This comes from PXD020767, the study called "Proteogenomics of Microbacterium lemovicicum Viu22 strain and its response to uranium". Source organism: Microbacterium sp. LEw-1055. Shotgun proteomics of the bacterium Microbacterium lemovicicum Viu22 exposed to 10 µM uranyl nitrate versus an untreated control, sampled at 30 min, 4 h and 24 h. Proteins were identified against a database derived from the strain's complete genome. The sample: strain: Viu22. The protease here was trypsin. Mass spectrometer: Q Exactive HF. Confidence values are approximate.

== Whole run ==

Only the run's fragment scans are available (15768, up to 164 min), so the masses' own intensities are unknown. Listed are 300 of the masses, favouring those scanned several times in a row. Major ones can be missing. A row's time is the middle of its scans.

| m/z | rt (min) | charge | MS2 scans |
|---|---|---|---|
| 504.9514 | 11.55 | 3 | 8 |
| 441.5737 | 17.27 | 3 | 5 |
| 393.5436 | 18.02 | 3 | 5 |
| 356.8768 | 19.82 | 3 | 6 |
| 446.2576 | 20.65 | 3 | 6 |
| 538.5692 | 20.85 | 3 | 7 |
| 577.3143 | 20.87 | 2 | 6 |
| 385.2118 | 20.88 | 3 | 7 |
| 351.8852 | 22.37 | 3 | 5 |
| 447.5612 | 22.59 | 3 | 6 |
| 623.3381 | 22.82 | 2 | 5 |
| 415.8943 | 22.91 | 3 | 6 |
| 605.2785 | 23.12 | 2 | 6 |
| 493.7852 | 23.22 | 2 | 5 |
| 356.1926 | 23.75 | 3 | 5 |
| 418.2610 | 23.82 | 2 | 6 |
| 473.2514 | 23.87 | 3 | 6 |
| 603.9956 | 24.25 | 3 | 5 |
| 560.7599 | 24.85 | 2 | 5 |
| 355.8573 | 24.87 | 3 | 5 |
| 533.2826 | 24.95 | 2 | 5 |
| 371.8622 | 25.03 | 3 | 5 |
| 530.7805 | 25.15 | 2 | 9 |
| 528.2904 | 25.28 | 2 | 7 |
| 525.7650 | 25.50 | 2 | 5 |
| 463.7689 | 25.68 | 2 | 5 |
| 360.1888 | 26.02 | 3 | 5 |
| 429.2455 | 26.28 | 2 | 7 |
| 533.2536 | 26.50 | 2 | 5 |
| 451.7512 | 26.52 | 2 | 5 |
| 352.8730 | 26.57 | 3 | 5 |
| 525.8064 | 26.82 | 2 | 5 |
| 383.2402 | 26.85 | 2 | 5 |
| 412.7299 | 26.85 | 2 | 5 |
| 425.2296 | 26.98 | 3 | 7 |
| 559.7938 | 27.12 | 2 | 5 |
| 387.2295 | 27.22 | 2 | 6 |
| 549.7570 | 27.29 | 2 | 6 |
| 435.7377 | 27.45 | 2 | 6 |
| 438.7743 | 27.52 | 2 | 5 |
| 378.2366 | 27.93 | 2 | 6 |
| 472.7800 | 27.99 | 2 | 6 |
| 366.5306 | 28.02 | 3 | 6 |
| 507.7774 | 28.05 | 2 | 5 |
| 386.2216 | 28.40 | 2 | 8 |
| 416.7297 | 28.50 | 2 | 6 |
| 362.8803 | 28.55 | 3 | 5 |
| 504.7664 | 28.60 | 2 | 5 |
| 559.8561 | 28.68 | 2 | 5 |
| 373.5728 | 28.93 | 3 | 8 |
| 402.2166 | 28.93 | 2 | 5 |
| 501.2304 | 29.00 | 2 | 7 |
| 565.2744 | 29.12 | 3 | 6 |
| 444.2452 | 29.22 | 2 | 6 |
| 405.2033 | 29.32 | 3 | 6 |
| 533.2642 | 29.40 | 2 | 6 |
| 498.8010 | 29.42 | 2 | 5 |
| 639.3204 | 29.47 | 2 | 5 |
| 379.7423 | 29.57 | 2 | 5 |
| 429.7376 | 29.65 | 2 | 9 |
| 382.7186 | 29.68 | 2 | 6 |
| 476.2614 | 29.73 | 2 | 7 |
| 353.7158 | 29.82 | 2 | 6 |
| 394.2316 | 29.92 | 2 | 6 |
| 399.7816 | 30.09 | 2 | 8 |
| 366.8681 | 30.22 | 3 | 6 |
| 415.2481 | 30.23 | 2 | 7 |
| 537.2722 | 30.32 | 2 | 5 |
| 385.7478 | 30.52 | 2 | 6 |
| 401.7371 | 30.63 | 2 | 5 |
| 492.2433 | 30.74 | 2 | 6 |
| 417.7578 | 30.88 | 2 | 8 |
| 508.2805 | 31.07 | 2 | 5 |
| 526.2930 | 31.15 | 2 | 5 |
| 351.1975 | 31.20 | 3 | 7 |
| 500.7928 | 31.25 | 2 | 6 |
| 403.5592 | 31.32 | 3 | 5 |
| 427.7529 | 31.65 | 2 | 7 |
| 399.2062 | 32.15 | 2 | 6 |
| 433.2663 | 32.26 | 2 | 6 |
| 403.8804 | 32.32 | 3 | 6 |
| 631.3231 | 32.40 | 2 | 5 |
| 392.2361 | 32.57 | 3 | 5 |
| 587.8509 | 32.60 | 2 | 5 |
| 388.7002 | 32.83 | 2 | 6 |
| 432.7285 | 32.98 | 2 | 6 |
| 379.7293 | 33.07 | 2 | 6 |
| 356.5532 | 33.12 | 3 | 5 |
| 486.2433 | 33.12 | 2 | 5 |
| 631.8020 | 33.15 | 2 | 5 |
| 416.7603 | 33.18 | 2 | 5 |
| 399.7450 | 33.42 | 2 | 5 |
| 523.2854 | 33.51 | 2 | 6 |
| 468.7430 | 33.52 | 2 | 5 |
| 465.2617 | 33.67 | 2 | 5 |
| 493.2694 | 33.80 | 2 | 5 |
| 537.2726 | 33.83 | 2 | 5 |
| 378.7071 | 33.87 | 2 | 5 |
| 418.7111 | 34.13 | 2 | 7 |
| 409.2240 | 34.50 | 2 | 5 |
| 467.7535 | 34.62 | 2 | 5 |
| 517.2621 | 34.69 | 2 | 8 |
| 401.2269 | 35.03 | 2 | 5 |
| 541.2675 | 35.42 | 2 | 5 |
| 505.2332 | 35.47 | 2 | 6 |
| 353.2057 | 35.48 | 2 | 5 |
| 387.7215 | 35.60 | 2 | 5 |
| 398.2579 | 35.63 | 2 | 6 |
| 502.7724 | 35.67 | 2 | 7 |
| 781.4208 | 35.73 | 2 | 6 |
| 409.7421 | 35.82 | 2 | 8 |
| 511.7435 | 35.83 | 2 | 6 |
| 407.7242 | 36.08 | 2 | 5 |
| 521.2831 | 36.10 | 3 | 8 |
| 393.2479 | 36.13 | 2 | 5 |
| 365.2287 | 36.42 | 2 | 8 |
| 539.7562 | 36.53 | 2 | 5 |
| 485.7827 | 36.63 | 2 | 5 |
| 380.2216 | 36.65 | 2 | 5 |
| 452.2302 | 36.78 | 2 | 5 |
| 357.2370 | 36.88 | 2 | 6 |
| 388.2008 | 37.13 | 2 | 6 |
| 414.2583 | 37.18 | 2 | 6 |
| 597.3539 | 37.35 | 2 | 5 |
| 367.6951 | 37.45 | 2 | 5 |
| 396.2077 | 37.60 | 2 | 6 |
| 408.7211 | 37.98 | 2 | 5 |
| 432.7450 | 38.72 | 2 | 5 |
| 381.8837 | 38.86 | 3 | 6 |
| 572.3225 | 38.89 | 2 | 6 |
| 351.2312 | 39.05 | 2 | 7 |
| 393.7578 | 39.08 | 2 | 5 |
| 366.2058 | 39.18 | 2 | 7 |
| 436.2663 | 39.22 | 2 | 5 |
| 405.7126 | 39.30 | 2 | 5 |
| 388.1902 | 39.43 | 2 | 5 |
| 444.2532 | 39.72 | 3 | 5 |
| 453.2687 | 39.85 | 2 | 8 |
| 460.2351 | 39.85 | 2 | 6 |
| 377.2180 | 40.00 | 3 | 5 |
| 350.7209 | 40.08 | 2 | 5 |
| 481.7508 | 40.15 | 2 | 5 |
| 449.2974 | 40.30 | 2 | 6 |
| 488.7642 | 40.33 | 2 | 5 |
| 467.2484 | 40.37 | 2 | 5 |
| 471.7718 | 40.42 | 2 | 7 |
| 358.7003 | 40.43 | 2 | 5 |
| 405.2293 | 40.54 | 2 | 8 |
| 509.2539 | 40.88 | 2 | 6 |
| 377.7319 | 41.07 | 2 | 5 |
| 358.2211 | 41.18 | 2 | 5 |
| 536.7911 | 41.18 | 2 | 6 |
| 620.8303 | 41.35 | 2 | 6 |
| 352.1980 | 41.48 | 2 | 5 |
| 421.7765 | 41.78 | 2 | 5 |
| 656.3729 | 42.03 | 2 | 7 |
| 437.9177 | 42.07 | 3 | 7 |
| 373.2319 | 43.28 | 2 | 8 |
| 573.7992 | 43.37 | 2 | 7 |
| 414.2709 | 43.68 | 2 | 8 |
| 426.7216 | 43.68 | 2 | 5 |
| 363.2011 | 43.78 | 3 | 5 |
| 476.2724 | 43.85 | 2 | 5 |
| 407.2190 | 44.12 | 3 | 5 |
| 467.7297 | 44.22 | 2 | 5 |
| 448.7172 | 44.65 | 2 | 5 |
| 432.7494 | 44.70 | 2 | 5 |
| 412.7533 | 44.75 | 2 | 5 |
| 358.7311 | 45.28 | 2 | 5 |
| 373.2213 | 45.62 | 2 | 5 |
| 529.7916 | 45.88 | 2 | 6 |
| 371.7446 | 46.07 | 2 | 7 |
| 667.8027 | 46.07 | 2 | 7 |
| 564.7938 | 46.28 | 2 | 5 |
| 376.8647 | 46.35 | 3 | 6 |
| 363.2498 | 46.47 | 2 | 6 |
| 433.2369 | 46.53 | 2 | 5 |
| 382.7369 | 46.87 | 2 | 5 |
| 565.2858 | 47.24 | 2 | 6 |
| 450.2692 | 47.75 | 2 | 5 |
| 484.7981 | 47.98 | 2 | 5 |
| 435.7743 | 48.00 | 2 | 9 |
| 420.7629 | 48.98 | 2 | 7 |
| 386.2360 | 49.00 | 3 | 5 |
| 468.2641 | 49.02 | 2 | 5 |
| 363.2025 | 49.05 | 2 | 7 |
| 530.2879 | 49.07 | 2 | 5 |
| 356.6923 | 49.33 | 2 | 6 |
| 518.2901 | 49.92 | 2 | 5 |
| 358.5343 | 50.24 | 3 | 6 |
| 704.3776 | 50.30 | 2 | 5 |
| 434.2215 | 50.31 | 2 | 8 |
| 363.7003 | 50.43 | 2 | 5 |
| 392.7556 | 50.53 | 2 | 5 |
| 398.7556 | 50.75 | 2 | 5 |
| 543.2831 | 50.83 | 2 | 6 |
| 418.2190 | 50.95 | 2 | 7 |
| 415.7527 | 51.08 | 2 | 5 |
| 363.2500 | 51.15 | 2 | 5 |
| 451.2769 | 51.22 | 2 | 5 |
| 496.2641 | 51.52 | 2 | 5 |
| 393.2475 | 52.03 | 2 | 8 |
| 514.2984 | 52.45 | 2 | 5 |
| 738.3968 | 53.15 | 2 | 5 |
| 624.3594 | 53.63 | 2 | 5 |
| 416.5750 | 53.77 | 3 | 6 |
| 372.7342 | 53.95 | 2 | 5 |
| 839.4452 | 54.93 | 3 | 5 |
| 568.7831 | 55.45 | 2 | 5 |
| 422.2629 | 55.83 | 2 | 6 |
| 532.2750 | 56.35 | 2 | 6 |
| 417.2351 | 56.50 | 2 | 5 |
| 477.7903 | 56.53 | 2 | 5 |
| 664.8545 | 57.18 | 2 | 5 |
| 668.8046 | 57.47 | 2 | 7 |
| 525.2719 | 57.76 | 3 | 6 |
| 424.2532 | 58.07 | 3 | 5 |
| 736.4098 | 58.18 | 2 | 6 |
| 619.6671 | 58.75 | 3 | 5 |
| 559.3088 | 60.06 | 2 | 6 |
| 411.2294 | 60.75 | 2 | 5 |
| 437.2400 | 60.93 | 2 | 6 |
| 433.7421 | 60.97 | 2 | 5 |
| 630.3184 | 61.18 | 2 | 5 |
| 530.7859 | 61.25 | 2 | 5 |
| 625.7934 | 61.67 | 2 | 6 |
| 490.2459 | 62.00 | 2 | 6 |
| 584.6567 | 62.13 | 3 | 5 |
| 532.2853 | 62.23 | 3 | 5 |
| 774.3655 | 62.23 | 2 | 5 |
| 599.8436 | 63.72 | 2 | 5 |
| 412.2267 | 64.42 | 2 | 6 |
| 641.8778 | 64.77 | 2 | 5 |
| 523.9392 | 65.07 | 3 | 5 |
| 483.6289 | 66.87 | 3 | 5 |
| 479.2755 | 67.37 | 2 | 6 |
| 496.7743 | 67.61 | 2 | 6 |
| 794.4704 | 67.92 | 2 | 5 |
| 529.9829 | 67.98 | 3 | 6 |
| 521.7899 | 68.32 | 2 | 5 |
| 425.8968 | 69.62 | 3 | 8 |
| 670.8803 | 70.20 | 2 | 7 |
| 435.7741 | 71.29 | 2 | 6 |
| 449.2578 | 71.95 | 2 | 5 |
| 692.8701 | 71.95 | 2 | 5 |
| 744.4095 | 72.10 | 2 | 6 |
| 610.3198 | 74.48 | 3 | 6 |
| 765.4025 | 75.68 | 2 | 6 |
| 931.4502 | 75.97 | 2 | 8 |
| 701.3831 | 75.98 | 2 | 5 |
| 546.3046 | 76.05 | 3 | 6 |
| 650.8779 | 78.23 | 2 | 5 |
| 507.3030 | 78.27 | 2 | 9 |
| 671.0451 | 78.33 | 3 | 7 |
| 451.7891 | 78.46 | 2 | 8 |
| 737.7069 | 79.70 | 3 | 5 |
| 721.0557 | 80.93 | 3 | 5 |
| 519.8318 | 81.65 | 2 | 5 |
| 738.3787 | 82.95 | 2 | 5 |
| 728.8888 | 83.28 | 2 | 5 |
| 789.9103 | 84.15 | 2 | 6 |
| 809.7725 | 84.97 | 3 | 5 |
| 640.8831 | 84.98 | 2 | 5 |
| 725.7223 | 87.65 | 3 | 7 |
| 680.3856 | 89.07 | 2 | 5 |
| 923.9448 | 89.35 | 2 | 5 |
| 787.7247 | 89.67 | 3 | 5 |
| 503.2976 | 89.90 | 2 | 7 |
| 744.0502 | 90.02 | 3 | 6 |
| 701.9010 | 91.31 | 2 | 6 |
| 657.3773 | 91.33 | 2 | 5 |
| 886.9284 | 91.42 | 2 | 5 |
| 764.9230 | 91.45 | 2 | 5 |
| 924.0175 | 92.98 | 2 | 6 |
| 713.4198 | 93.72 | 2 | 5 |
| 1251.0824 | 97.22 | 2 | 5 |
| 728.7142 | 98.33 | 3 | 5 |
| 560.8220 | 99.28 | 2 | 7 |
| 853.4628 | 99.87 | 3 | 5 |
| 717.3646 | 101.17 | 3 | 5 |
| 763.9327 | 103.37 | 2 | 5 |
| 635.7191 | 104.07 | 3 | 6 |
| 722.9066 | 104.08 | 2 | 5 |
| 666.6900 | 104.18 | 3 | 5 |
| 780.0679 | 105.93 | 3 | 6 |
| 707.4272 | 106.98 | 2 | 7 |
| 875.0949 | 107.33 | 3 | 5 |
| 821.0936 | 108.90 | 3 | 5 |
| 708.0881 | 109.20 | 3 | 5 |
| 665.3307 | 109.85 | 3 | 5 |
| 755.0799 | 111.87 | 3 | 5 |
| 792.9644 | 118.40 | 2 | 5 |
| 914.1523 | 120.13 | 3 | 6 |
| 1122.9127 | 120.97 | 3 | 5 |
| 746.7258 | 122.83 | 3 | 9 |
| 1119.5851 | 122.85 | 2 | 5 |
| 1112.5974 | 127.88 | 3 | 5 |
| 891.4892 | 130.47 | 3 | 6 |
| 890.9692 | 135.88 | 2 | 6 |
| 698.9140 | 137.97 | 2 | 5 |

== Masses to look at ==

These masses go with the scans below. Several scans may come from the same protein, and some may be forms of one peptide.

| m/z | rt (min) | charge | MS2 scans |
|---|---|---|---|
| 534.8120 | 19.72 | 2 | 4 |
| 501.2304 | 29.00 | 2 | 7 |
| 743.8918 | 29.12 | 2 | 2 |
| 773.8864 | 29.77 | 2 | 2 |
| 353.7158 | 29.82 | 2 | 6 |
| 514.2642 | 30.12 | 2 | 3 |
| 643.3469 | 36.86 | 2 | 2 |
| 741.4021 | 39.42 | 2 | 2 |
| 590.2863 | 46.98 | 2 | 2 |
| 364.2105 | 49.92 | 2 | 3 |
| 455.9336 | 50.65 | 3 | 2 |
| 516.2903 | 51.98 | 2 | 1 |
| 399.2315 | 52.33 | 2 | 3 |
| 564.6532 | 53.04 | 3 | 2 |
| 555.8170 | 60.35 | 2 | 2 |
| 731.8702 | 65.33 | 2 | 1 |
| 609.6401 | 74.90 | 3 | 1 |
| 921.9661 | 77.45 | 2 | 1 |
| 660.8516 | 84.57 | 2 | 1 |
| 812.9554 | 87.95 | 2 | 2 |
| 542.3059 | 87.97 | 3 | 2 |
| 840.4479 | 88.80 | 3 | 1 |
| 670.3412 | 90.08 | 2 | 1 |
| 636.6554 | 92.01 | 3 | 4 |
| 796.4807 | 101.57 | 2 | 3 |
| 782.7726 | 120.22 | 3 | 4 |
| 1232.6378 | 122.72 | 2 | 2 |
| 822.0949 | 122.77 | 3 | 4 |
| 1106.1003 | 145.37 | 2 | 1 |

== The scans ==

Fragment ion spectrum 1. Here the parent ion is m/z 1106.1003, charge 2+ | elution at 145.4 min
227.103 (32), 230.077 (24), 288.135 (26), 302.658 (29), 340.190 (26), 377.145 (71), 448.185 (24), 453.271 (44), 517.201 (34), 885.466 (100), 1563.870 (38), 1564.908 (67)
Peak identities: [(227.103, "int PE"), (230.077, "b(2)"), (377.145, "b(3)"), (448.185, "b(4)"), (453.271, "int IPEL"), (517.201, "b(5)-H2O"), (885.466, "y(9)")]
Best candidate: NDFASIPELILLPAVDVAEGK (very likely)

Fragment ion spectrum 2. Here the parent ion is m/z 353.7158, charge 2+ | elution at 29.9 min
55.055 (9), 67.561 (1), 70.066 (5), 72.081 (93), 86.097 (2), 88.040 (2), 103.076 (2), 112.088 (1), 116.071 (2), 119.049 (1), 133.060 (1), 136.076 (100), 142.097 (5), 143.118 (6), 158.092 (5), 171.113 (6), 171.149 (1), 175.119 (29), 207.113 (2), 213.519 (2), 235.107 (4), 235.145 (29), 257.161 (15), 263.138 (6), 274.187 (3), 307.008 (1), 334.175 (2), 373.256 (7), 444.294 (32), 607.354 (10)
Peak identities: -
Best candidate: not identified

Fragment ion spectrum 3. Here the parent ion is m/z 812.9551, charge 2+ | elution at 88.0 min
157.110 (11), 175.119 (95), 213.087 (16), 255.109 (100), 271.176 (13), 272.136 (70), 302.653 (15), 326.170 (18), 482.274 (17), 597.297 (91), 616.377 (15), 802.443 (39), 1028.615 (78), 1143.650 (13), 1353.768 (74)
Peak identities: [(157.110, "y(1)-H2O"), (175.119, "y(1)"), (255.109, "b(2)-NH3"), (271.176, "y(2)-NH3"), (272.136, "b(2)"), (326.170, "int PLD"), (482.274, "b(4)"), (597.297, "b(5)"), (616.377, "y(6)"), (802.443, "y(8)"), (1028.615, "y(10)"), (1143.650, "y(11)"), (1353.768, "y(13)")]
Best candidate: DRPLDILGEGTAVIR (very likely)

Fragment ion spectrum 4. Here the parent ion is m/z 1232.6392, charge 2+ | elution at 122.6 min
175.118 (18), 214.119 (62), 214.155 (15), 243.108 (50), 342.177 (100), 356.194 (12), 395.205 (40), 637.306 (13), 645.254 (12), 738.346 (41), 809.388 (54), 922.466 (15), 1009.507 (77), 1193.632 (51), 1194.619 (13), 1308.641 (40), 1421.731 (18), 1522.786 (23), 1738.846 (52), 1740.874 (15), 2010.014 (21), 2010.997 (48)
Peak identities: [(175.118, "y(1)"), (214.119, "b(2)"), (243.108, "int NQ"), (342.177, "b(3)"), (356.194, "int NQI"), (395.205, "y(3)"), (637.306, "y(5)"), (738.346, "y(6)"), (809.388, "y(7)"), (922.466, "y(8)"), (1009.507, "y(9)"), (1193.632, "y(11)"), (1308.641, "y(12)"), (1421.731, "y(13)"), (1522.786, "y(14)"), (1738.846, "y(16)"), (2010.014, "y(19)")]
Best candidate: VNQIGTLSETLDAISLATQNGYR (near certain)

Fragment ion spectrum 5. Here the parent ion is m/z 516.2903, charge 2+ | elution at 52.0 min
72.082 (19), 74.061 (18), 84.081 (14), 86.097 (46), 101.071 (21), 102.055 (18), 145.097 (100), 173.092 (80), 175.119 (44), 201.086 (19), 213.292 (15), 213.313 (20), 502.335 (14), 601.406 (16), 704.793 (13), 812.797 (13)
Peak identities: [(72.082, "imm(V)"), (74.061, "a(1)"), (86.097, "imm(L/I)"), (102.055, "imm(E)"), (145.097, "a(2)"), (173.092, "b(2)"), (175.119, "y(1)"), (201.086, "int AE"), (502.335, "y(4)"), (601.406, "y(5)")]
Best candidate: TAEEVTILR (near certain)

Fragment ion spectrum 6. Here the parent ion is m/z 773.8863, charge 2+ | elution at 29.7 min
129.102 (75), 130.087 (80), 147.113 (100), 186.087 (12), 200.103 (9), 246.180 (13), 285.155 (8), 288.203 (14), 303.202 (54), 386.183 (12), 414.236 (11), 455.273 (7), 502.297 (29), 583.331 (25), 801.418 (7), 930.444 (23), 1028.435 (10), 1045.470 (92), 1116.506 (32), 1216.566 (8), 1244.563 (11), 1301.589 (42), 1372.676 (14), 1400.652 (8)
Peak identities: [(129.102, "y(1)-H2O"), (130.087, "y(1)-NH3"), (147.113, "y(1)"), (186.087, "int GQ"), (200.103, "int AQ"), (246.180, "y(2)"), (285.155, "int QGV"), (303.202, "y(3)"), (414.236, "y(4)-NH3"), (455.273, "b(4)"), (502.297, "y(5)"), (583.331, "b(5)"), (930.444, "b(8)"), (1028.435, "b(9)-NH3"), (1045.470, "b(9)"), (1116.506, "b(10)"), (1216.566, "a(11)"), (1244.563, "b(11)"), (1301.589, "b(12)"), (1400.652, "b(13)")]
Best candidate: RGQIQSMEDAQGVK (near certain)

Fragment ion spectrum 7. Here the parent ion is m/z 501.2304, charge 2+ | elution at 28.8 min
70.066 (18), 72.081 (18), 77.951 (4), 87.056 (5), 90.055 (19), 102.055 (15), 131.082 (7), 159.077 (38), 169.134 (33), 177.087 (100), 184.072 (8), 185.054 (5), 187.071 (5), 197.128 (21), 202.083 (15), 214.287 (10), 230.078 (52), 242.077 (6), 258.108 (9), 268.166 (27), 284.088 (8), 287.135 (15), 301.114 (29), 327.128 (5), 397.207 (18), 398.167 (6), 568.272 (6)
Peak identities: [(70.066, "imm(P)"), (72.081, "imm(V)"), (87.056, "a(1)"), (90.055, "y(1)"), (102.055, "imm(E)"), (159.077, "y(2)-H2O"), (169.134, "int PV-CO"), (177.087, "y(2)"), (187.071, "int DA"), (197.128, "int PV"), (202.083, "a(2)"), (230.078, "b(2)"), (258.108, "int AEG"), (268.166, "int APV"), (284.088, "b(3)-NH3"), (287.135, "y(4)-H2O"), (301.114, "b(3)"), (397.207, "int PVAE"), (398.167, "b(4)"), (568.272, "b(6)")]
Best candidate: NDAPVAEGASA (near certain)

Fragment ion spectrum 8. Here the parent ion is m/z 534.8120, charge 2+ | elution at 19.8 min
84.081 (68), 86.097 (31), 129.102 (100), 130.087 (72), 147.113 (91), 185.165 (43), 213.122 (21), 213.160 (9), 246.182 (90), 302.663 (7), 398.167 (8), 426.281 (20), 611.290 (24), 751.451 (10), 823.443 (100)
Peak identities: [(84.081, "imm(K-NH3)"), (86.097, "imm(L/I)"), (129.102, "y(1)-H2O"), (130.087, "y(1)-NH3"), (147.113, "y(1)"), (185.165, "a(2)"), (213.160, "b(2)"), (246.182, "y(2)"), (398.167, "int PNAD"), (426.281, "b(4)"), (823.443, "b(8)")]
Best candidate: VLGRPNADVK (very likely)

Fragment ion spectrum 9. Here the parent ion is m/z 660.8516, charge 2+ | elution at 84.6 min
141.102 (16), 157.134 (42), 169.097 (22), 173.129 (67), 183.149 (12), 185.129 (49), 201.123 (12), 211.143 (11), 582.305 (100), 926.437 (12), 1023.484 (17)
Peak identities: [(141.102, "int PA-CO"), (157.134, "a(2)"), (169.097, "int PA"), (183.149, "int LP-CO"), (185.129, "b(2)"), (211.143, "int LP"), (582.305, "y(4)"), (926.437, "y(8)"), (1023.484, "y(9)")]
Best candidate: ALLPASADPYFR (very likely)

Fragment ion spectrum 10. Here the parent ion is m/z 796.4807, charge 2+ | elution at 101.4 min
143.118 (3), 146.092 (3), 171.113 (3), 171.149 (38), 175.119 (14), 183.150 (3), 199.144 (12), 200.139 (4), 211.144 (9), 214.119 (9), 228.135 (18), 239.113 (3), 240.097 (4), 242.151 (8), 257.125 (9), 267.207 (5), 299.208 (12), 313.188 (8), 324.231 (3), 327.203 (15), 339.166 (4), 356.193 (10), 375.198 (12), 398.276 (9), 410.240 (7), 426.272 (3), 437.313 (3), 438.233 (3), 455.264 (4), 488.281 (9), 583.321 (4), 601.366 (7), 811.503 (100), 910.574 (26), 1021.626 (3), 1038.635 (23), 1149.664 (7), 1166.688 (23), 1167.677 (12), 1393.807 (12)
Peak identities: [(143.118, "int GL-CO"), (171.113, "int GL"), (171.149, "a(2)"), (175.119, "y(1)"), (183.150, "int PL-CO"), (199.144, "b(2)"), (200.139, "int QV-CO"), (211.144, "int PL"), (214.119, "int VGG"), (228.135, "int QV"), (242.151, "int LQ"), (257.125, "int QQ"), (313.188, "b(4)"), (327.203, "int VGGL"), (356.193, "int QQV"), (375.198, "y(3)"), (398.276, "a(5)"), (426.272, "b(5)"), (437.313, "int PLLL"), (488.281, "y(4)"), (601.366, "y(5)"), (811.503, "y(7)"), (910.574, "y(8)"), (1038.635, "y(9)"), (1149.664, "y(10)-NH3"), (1166.688, "y(10)"), (1393.807, "y(13)")]
Best candidate: VVGGLQQVPLLLAER (near certain)

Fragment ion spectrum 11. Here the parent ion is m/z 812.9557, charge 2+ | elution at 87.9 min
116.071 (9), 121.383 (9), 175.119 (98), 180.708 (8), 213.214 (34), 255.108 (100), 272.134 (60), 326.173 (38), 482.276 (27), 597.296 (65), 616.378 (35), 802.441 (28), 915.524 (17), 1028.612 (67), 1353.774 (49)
Same precursor as scan 3 and at about the same time. Recurring here: scan 3's b(2), b(4), b(5), y(1), y(6), y(8), y(10) and y(13).
Peak identities: [(175.119, "y(1)"), (255.108, "b(2)-NH3"), (272.134, "b(2)"), (326.173, "int PLD"), (482.276, "b(4)"), (597.296, "b(5)"), (616.378, "y(6)"), (802.441, "y(8)"), (915.524, "y(9)"), (1028.612, "y(10)"), (1353.774, "y(13)")]
Best candidate: DRPLDILGEGTAVIR (near certain)

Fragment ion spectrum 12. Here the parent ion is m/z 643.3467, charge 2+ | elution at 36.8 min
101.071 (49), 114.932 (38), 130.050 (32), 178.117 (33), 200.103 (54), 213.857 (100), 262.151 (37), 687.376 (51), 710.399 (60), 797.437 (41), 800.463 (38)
Peak identities: [(101.071, "imm(Q)"), (200.103, "b(2)"), (262.151, "y(2)"), (687.376, "y(7)"), (800.463, "y(8)")]
Best candidate: AQTGQISGPAISR (very likely)

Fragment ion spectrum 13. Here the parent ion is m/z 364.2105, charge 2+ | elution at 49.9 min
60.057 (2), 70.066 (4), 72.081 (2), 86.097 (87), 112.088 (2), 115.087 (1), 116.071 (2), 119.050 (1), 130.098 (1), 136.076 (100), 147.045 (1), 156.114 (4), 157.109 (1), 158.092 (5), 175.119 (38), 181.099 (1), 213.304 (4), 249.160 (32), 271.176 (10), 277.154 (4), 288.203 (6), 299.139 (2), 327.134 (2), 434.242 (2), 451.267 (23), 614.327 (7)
Peak identities: -
Best candidate: no reliable match

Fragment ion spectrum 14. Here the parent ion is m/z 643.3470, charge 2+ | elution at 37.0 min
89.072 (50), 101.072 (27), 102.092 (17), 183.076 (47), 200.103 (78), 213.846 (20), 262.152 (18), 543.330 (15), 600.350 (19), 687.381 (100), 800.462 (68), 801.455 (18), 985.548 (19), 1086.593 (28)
The same precursor as scan 12 and at about the same time. Recurring here: that scan's b(2), y(2), y(7) and y(8).
Peak identities: [(101.072, "imm(Q)"), (183.076, "b(2)-NH3"), (200.103, "b(2)"), (262.152, "y(2)"), (543.330, "y(5)"), (600.350, "y(6)"), (687.381, "y(7)"), (800.462, "y(8)"), (985.548, "y(10)"), (1086.593, "y(11)")]
Best candidate: AQTGQISGPAISR (near certain)

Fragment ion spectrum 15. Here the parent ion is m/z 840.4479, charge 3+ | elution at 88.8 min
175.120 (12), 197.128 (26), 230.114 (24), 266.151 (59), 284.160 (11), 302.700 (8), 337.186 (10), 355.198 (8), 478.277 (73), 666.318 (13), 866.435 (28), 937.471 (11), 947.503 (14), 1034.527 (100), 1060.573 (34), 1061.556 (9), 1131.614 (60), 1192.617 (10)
Peak identities: [(175.120, "y(1)"), (197.128, "int PV"), (230.114, "b(2)"), (266.151, "int PVS-H2O"), (284.160, "int PVS"), (355.198, "int APVS"), (478.277, "y(4)"), (666.318, "b(6)"), (866.435, "y(8)"), (937.471, "y(9)"), (947.503, "b(9)"), (1034.527, "y(10)"), (1060.573, "b(10)"), (1131.614, "b(11)")]
Best candidate: TQIADHPLALAPVSAPASSVDGFVR (very likely)

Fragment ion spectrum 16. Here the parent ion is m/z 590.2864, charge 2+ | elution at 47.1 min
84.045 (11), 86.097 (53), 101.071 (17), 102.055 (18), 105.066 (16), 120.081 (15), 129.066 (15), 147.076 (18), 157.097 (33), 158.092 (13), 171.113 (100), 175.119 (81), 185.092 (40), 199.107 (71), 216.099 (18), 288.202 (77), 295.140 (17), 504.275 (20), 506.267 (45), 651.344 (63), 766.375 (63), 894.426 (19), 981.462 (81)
Peak identities: [(84.045, "imm(E-H2O)"), (86.097, "imm(L/I)"), (101.071, "imm(Q)"), (102.055, "imm(E)"), (120.081, "imm(F)"), (157.097, "int PS-CO"), (158.092, "y(1)-NH3"), (171.113, "a(2)"), (175.119, "y(1)"), (185.092, "int PS"), (199.107, "b(2)"), (216.099, "int SQ"), (288.202, "y(2)"), (504.275, "y(4)"), (651.344, "y(5)"), (766.375, "y(6)"), (894.426, "y(7)"), (981.462, "y(8)")]
Best candidate: TPSQDFSEIR (near certain)

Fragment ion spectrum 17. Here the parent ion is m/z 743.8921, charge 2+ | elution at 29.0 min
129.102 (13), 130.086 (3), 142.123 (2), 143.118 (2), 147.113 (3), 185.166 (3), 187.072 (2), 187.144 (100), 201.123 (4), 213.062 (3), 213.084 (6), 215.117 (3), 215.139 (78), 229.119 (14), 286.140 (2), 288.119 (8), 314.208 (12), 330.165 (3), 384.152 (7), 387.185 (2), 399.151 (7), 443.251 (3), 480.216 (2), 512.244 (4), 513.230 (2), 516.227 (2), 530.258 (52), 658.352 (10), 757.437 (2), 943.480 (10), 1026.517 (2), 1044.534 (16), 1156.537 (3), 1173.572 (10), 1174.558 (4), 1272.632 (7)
Peak identities: [(129.102, "y(1)-H2O"), (130.086, "y(1)-NH3"), (147.113, "y(1)"), (187.072, "int GE"), (187.144, "a(2)"), (201.123, "int VE-CO"), (215.139, "b(2)"), (229.119, "int VE"), (286.140, "int GEV"), (288.119, "int ETG"), (314.208, "b(3)"), (330.165, "int VET"), (384.152, "int PGND"), (387.185, "int VETG"), (443.251, "b(4)"), (512.244, "y(5)-H2O"), (513.230, "y(5)-NH3"), (530.258, "y(5)"), (658.352, "y(6)"), (943.480, "y(9)"), (1026.517, "y(10)-H2O"), (1044.534, "y(10)"), (1156.537, "y(11)-NH3"), (1173.572, "y(11)"), (1272.632, "y(12)")]
Best candidate: TLVETGEVKPGNDK (near certain)

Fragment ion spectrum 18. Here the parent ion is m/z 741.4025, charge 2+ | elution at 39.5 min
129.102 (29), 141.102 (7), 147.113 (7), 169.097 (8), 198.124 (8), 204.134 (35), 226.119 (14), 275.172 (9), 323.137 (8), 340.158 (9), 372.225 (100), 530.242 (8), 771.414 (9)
Peak identities: [(129.102, "y(1)-H2O"), (141.102, "int PA-CO"), (147.113, "y(1)"), (169.097, "int PA"), (198.124, "int PQ-CO"), (204.134, "y(2)"), (226.119, "int PQ"), (275.172, "y(3)"), (323.137, "b(3)-NH3"), (340.158, "b(3)"), (372.225, "y(4)")]
Best candidate: NPQTGEEIKIPAGK (very likely)

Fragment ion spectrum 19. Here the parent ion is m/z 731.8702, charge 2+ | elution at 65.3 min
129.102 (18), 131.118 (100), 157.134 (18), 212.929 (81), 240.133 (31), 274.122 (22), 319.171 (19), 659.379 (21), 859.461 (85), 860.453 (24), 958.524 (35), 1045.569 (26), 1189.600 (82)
Peak identities: [(274.122, "b(2)"), (319.171, "y(3)"), (659.379, "y(6)"), (859.461, "y(8)"), (958.524, "y(9)"), (1045.569, "y(10)"), (1189.600, "y(12)")]
Best candidate: LC(cam)GSSVEAVIQGSR (very likely)

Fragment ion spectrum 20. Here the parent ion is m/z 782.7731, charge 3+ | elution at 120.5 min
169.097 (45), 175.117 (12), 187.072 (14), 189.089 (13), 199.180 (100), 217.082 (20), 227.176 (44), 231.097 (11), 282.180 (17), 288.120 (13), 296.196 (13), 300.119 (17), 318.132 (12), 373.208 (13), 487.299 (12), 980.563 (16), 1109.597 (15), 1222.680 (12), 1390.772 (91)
Peak identities: [(169.097, "int PA"), (175.117, "y(1)"), (187.072, "int EG"), (199.180, "a(2)"), (217.082, "int SE"), (227.176, "b(2)"), (231.097, "int ET"), (282.180, "int IPA"), (288.120, "int TEG"), (296.196, "b(3)-H2O"), (487.299, "y(5)"), (980.563, "y(10)"), (1109.597, "y(11)"), (1222.680, "y(12)"), (1390.772, "y(14)")]
Best candidate: LLSETEGIIPAIETAHALAGALR (very likely)

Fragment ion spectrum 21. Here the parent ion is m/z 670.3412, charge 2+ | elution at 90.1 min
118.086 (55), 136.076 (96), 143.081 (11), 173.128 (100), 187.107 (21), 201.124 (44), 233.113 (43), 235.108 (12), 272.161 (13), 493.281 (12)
Peak identities: [(118.086, "y(1)"), (136.076, "imm(Y)"), (143.081, "int AA"), (173.128, "a(2)"), (187.107, "int SV"), (201.124, "b(2)"), (233.113, "y(2)"), (235.108, "int YA"), (272.161, "b(3)")]
Best candidate: TVAASVVSSYAADV (very likely)

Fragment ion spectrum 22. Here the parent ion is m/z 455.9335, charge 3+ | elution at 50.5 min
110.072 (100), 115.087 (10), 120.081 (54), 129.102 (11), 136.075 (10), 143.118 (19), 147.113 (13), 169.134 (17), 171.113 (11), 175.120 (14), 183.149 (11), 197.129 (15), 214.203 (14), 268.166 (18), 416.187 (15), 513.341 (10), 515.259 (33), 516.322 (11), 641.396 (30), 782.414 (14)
Peak identities: [(129.102, "y(1)-H2O"), (147.113, "y(1)"), (268.166, "int PLG"), (416.187, "b(4)"), (513.341, "y(5)"), (515.259, "b(5)"), (641.396, "y(7)"), (782.414, "b(8)")]
Best candidate: DGSRVPLGAPVAVK (very likely)

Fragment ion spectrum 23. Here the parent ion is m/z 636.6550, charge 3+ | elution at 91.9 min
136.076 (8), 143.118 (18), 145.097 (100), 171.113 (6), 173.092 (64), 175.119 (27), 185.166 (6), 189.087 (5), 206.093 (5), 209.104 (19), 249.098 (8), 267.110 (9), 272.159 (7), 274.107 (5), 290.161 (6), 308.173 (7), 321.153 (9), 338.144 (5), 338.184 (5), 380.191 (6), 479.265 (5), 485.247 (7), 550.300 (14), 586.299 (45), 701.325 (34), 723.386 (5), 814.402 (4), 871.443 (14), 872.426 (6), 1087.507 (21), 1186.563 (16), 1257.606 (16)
Peak identities: [(136.076, "imm(Y)"), (143.118, "int AV-CO"), (145.097, "a(2)"), (171.113, "int AV"), (173.092, "b(2)"), (175.119, "y(1)"), (209.104, "int HA"), (249.098, "int EH-H2O"), (267.110, "int EH"), (272.159, "b(3)"), (308.173, "int HAV"), (321.153, "y(2)-NH3"), (338.144, "int EHA"), (338.184, "y(2)"), (380.191, "int LEH"), (485.247, "y(3)"), (586.299, "y(4)"), (701.325, "y(5)"), (814.402, "y(6)"), (871.443, "y(7)"), (1087.507, "y(9)"), (1186.563, "y(10)"), (1257.606, "y(11)")]
Best candidate: TAVLEHAVSEGLDTFYR (near certain)

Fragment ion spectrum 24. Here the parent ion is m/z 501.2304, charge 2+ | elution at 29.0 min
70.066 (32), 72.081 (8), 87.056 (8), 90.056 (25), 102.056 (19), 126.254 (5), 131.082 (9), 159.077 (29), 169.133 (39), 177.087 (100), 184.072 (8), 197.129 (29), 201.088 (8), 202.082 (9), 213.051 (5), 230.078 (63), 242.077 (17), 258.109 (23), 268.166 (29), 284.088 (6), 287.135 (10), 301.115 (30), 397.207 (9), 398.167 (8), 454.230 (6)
The same precursor as scan 7 and at about the same time. The peaks in common include that scan's b(2), b(3), b(4), y(1) and y(2).
Peak identities: [(70.066, "imm(P)"), (72.081, "imm(V)"), (87.056, "a(1)"), (90.056, "y(1)"), (102.056, "imm(E)"), (159.077, "y(2)-H2O"), (169.133, "int PV-CO"), (177.087, "y(2)"), (197.129, "int PV"), (201.088, "int AE"), (202.082, "a(2)"), (213.051, "b(2)-NH3"), (230.078, "b(2)"), (258.109, "int AEG"), (268.166, "int APV"), (284.088, "b(3)-NH3"), (287.135, "y(4)-H2O"), (301.115, "b(3)"), (397.207, "int PVAE"), (398.167, "b(4)"), (454.230, "int PVAEG")]
Best candidate: NDAPVAEGASA (near certain)

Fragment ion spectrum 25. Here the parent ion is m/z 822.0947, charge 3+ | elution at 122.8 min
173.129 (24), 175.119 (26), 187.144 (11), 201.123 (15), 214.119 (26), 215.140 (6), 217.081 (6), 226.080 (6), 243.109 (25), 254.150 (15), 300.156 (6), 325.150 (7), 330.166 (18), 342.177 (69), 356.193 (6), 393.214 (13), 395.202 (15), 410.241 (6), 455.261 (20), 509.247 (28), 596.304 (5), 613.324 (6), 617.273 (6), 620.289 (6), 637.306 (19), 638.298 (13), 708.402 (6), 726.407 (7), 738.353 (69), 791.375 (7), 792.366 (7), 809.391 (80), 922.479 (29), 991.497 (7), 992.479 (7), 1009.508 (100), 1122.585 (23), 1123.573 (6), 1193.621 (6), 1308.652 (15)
Same neutral mass as scan 4, in a different charge state and at about the same time. The peaks in common include that scan's y(3), y(5), y(6), y(7), y(8), y(9), y(11) and y(12).
Peak identities: [(173.129, "int LS-CO"), (175.119, "y(1)"), (187.144, "int TL-CO"), (201.123, "int LS"), (214.119, "b(2)"), (215.140, "int TL"), (217.081, "int SE"), (243.109, "int NQ"), (300.156, "int LDA"), (325.150, "b(3)-NH3"), (330.166, "int LSE"), (342.177, "b(3)"), (356.193, "int NQI"), (395.202, "y(3)"), (455.261, "b(4)"), (509.247, "y(4)"), (596.304, "b(6)-NH3"), (613.324, "b(6)"), (637.306, "y(5)"), (708.402, "b(7)-H2O"), (726.407, "b(7)"), (738.353, "y(6)"), (791.375, "y(7)-H2O"), (792.366, "y(7)-NH3"), (809.391, "y(7)"), (922.479, "y(8)"), (991.497, "y(9)-H2O"), (992.479, "y(9)-NH3"), (1009.508, "y(9)"), (1122.585, "y(10)"), (1193.621, "y(11)"), (1308.652, "y(12)")]
Best candidate: VNQIGTLSETLDAISLATQNGYR (near certain)

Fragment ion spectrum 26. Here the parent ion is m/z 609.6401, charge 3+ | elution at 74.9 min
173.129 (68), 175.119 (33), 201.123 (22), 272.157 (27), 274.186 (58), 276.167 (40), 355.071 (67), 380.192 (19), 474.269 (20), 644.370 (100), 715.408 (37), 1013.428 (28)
Peak identities: [(175.119, "y(1)"), (274.186, "y(2)"), (380.192, "b(3)"), (474.269, "y(4)"), (644.370, "y(6)"), (715.408, "y(7)"), (1013.428, "b(9)")]
Best candidate: EIHFANDADVAGIAEVR (very likely)

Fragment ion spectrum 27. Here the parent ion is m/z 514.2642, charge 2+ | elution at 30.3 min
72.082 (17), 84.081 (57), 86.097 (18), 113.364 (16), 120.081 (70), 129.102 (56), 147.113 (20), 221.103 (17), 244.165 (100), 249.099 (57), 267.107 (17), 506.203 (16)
Peak identities: [(84.081, "imm(K-NH3)"), (86.097, "imm(L/I)"), (120.081, "imm(F)"), (129.102, "y(1)-H2O"), (147.113, "y(1)"), (244.165, "y(2)"), (249.099, "b(2)-H2O"), (267.107, "b(2)"), (506.203, "b(4)-H2O")]
Best candidate: EHEQIFPK (very likely)

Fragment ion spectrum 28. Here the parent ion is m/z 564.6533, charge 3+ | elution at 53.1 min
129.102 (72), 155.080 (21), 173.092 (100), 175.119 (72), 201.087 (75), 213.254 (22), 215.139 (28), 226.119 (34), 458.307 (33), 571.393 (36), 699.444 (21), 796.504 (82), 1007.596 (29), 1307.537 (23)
Peak identities: [(173.092, "a(2)"), (175.119, "y(1)"), (201.087, "b(2)"), (226.119, "int PQ"), (458.307, "y(4)"), (571.393, "y(5)"), (699.444, "y(6)"), (796.504, "y(7)"), (1007.596, "y(9)")]
Best candidate: AELEKNPNPQIALVR (near certain)

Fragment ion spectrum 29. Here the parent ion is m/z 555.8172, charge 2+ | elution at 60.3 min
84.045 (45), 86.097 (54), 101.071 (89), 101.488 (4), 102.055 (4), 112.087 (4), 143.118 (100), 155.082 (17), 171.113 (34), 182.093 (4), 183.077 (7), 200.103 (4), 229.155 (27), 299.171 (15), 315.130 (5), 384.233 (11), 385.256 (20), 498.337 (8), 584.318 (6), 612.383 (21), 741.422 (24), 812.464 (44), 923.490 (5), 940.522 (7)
Peak identities: [(84.045, "imm(E-H2O)"), (86.097, "imm(L/I)"), (101.071, "imm(Q)"), (102.055, "imm(E)"), (112.087, "imm(R-NH3)"), (143.118, "a(2)"), (171.113, "b(2)"), (200.103, "int QA"), (229.155, "y(2)"), (299.171, "b(3)"), (315.130, "int AEN"), (384.233, "int NIR"), (385.256, "y(3)"), (498.337, "y(4)"), (612.383, "y(5)"), (741.422, "y(6)"), (812.464, "y(7)"), (923.490, "y(8)-NH3"), (940.522, "y(8)")]
Best candidate: GLQAENIRPL (near certain)
Source protein: Cold-shock protein (cspA_2, A0A2K2XQD8, Microbacterium testaceum)

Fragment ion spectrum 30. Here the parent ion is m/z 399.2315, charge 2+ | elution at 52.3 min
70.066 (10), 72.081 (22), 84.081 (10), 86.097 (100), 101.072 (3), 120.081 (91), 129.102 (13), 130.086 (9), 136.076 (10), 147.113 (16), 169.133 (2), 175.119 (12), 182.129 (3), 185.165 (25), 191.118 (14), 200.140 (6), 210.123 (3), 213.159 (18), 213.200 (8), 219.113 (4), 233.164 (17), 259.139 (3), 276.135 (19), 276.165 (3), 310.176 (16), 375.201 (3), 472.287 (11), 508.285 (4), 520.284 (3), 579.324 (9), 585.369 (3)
Peak identities: -
Best candidate: no peptide assigned

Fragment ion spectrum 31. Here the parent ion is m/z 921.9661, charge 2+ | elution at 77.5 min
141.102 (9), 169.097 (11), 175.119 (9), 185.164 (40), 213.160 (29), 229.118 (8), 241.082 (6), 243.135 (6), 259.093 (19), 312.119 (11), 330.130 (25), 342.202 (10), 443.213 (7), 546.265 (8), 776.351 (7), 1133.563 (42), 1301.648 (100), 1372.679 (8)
Peak identities: [(141.102, "int AP-CO"), (169.097, "int AP"), (175.119, "y(1)"), (185.164, "a(2)"), (213.160, "b(2)"), (229.118, "int VE"), (241.082, "int EE-H2O"), (259.093, "int EE"), (312.119, "int EEA-H2O"), (330.130, "int EEA"), (342.202, "b(3)"), (546.265, "y(4)"), (776.351, "y(6)"), (1133.563, "y(9)"), (1301.648, "y(11)"), (1372.679, "y(12)")]
Best candidate: LVEEAPAPFLTEEQNR (near certain)

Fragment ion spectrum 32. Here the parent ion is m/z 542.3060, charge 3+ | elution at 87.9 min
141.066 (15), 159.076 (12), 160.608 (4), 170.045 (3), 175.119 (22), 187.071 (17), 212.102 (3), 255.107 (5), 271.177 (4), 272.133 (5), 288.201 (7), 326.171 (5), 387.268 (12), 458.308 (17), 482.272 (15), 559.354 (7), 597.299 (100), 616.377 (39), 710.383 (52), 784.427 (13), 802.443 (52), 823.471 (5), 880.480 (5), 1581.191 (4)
Same neutral mass as scan 3, in a different charge state and at about the same time. The peaks in common include that scan's b(2), b(4), b(5), y(1), y(6) and y(8).
Peak identities: [(141.066, "int GT-H2O"), (159.076, "int GT"), (175.119, "y(1)"), (187.071, "int GE"), (255.107, "b(2)-NH3"), (271.177, "y(2)-NH3"), (272.133, "b(2)"), (288.201, "y(2)"), (326.171, "int PLD"), (387.268, "y(3)"), (458.308, "y(4)"), (482.272, "b(4)"), (559.354, "y(5)"), (597.299, "b(5)"), (616.377, "y(6)"), (710.383, "b(6)"), (784.427, "y(8)-H2O"), (802.443, "y(8)"), (823.471, "b(7)"), (880.480, "b(8)")]
Best candidate: DRPLDILGEGTAVIR (near certain)

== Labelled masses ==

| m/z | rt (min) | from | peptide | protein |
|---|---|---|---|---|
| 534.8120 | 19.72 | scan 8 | VLGRPNADVK | - |
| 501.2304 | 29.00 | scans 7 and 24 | NDAPVAEGASA | - |
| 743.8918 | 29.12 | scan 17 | TLVETGEVKPGNDK | - |
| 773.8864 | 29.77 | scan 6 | RGQIQSMEDAQGVK | - |
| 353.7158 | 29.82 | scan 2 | unlabelled | - |
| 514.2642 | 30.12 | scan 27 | EHEQIFPK | - |
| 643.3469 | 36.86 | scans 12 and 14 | AQTGQISGPAISR | - |
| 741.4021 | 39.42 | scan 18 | NPQTGEEIKIPAGK | - |
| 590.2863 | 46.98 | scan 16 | TPSQDFSEIR | - |
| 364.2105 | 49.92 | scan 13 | unlabelled | - |
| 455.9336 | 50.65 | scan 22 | DGSRVPLGAPVAVK | - |
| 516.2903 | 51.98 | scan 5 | TAEEVTILR | - |
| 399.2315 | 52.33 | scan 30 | unlabelled | - |
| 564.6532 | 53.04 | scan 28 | AELEKNPNPQIALVR | - |
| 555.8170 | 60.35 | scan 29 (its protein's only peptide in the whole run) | GLQAENIRPL | Cold-shock protein (A0A2K2XQD8) (rests on one peptide) |
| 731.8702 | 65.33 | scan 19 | LC(cam)GSSVEAVIQGSR | - |
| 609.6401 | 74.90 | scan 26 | EIHFANDADVAGIAEVR | - |
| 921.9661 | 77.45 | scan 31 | LVEEAPAPFLTEEQNR | - |
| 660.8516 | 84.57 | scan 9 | ALLPASADPYFR | - |
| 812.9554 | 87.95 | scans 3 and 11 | DRPLDILGEGTAVIR | - |
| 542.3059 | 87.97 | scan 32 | DRPLDILGEGTAVIR | - |
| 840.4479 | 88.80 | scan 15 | TQIADHPLALAPVSAPASSVDGFVR | - |
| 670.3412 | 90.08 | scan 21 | TVAASVVSSYAADV | - |
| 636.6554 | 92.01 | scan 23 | TAVLEHAVSEGLDTFYR | - |
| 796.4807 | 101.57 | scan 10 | VVGGLQQVPLLLAER | - |
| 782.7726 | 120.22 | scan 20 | LLSETEGIIPAIETAHALAGALR | - |
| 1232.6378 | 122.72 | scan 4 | VNQIGTLSETLDAISLATQNGYR | - |
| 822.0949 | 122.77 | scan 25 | VNQIGTLSETLDAISLATQNGYR | - |
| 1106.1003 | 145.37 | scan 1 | NDFASIPELILLPAVDVAEGK | - |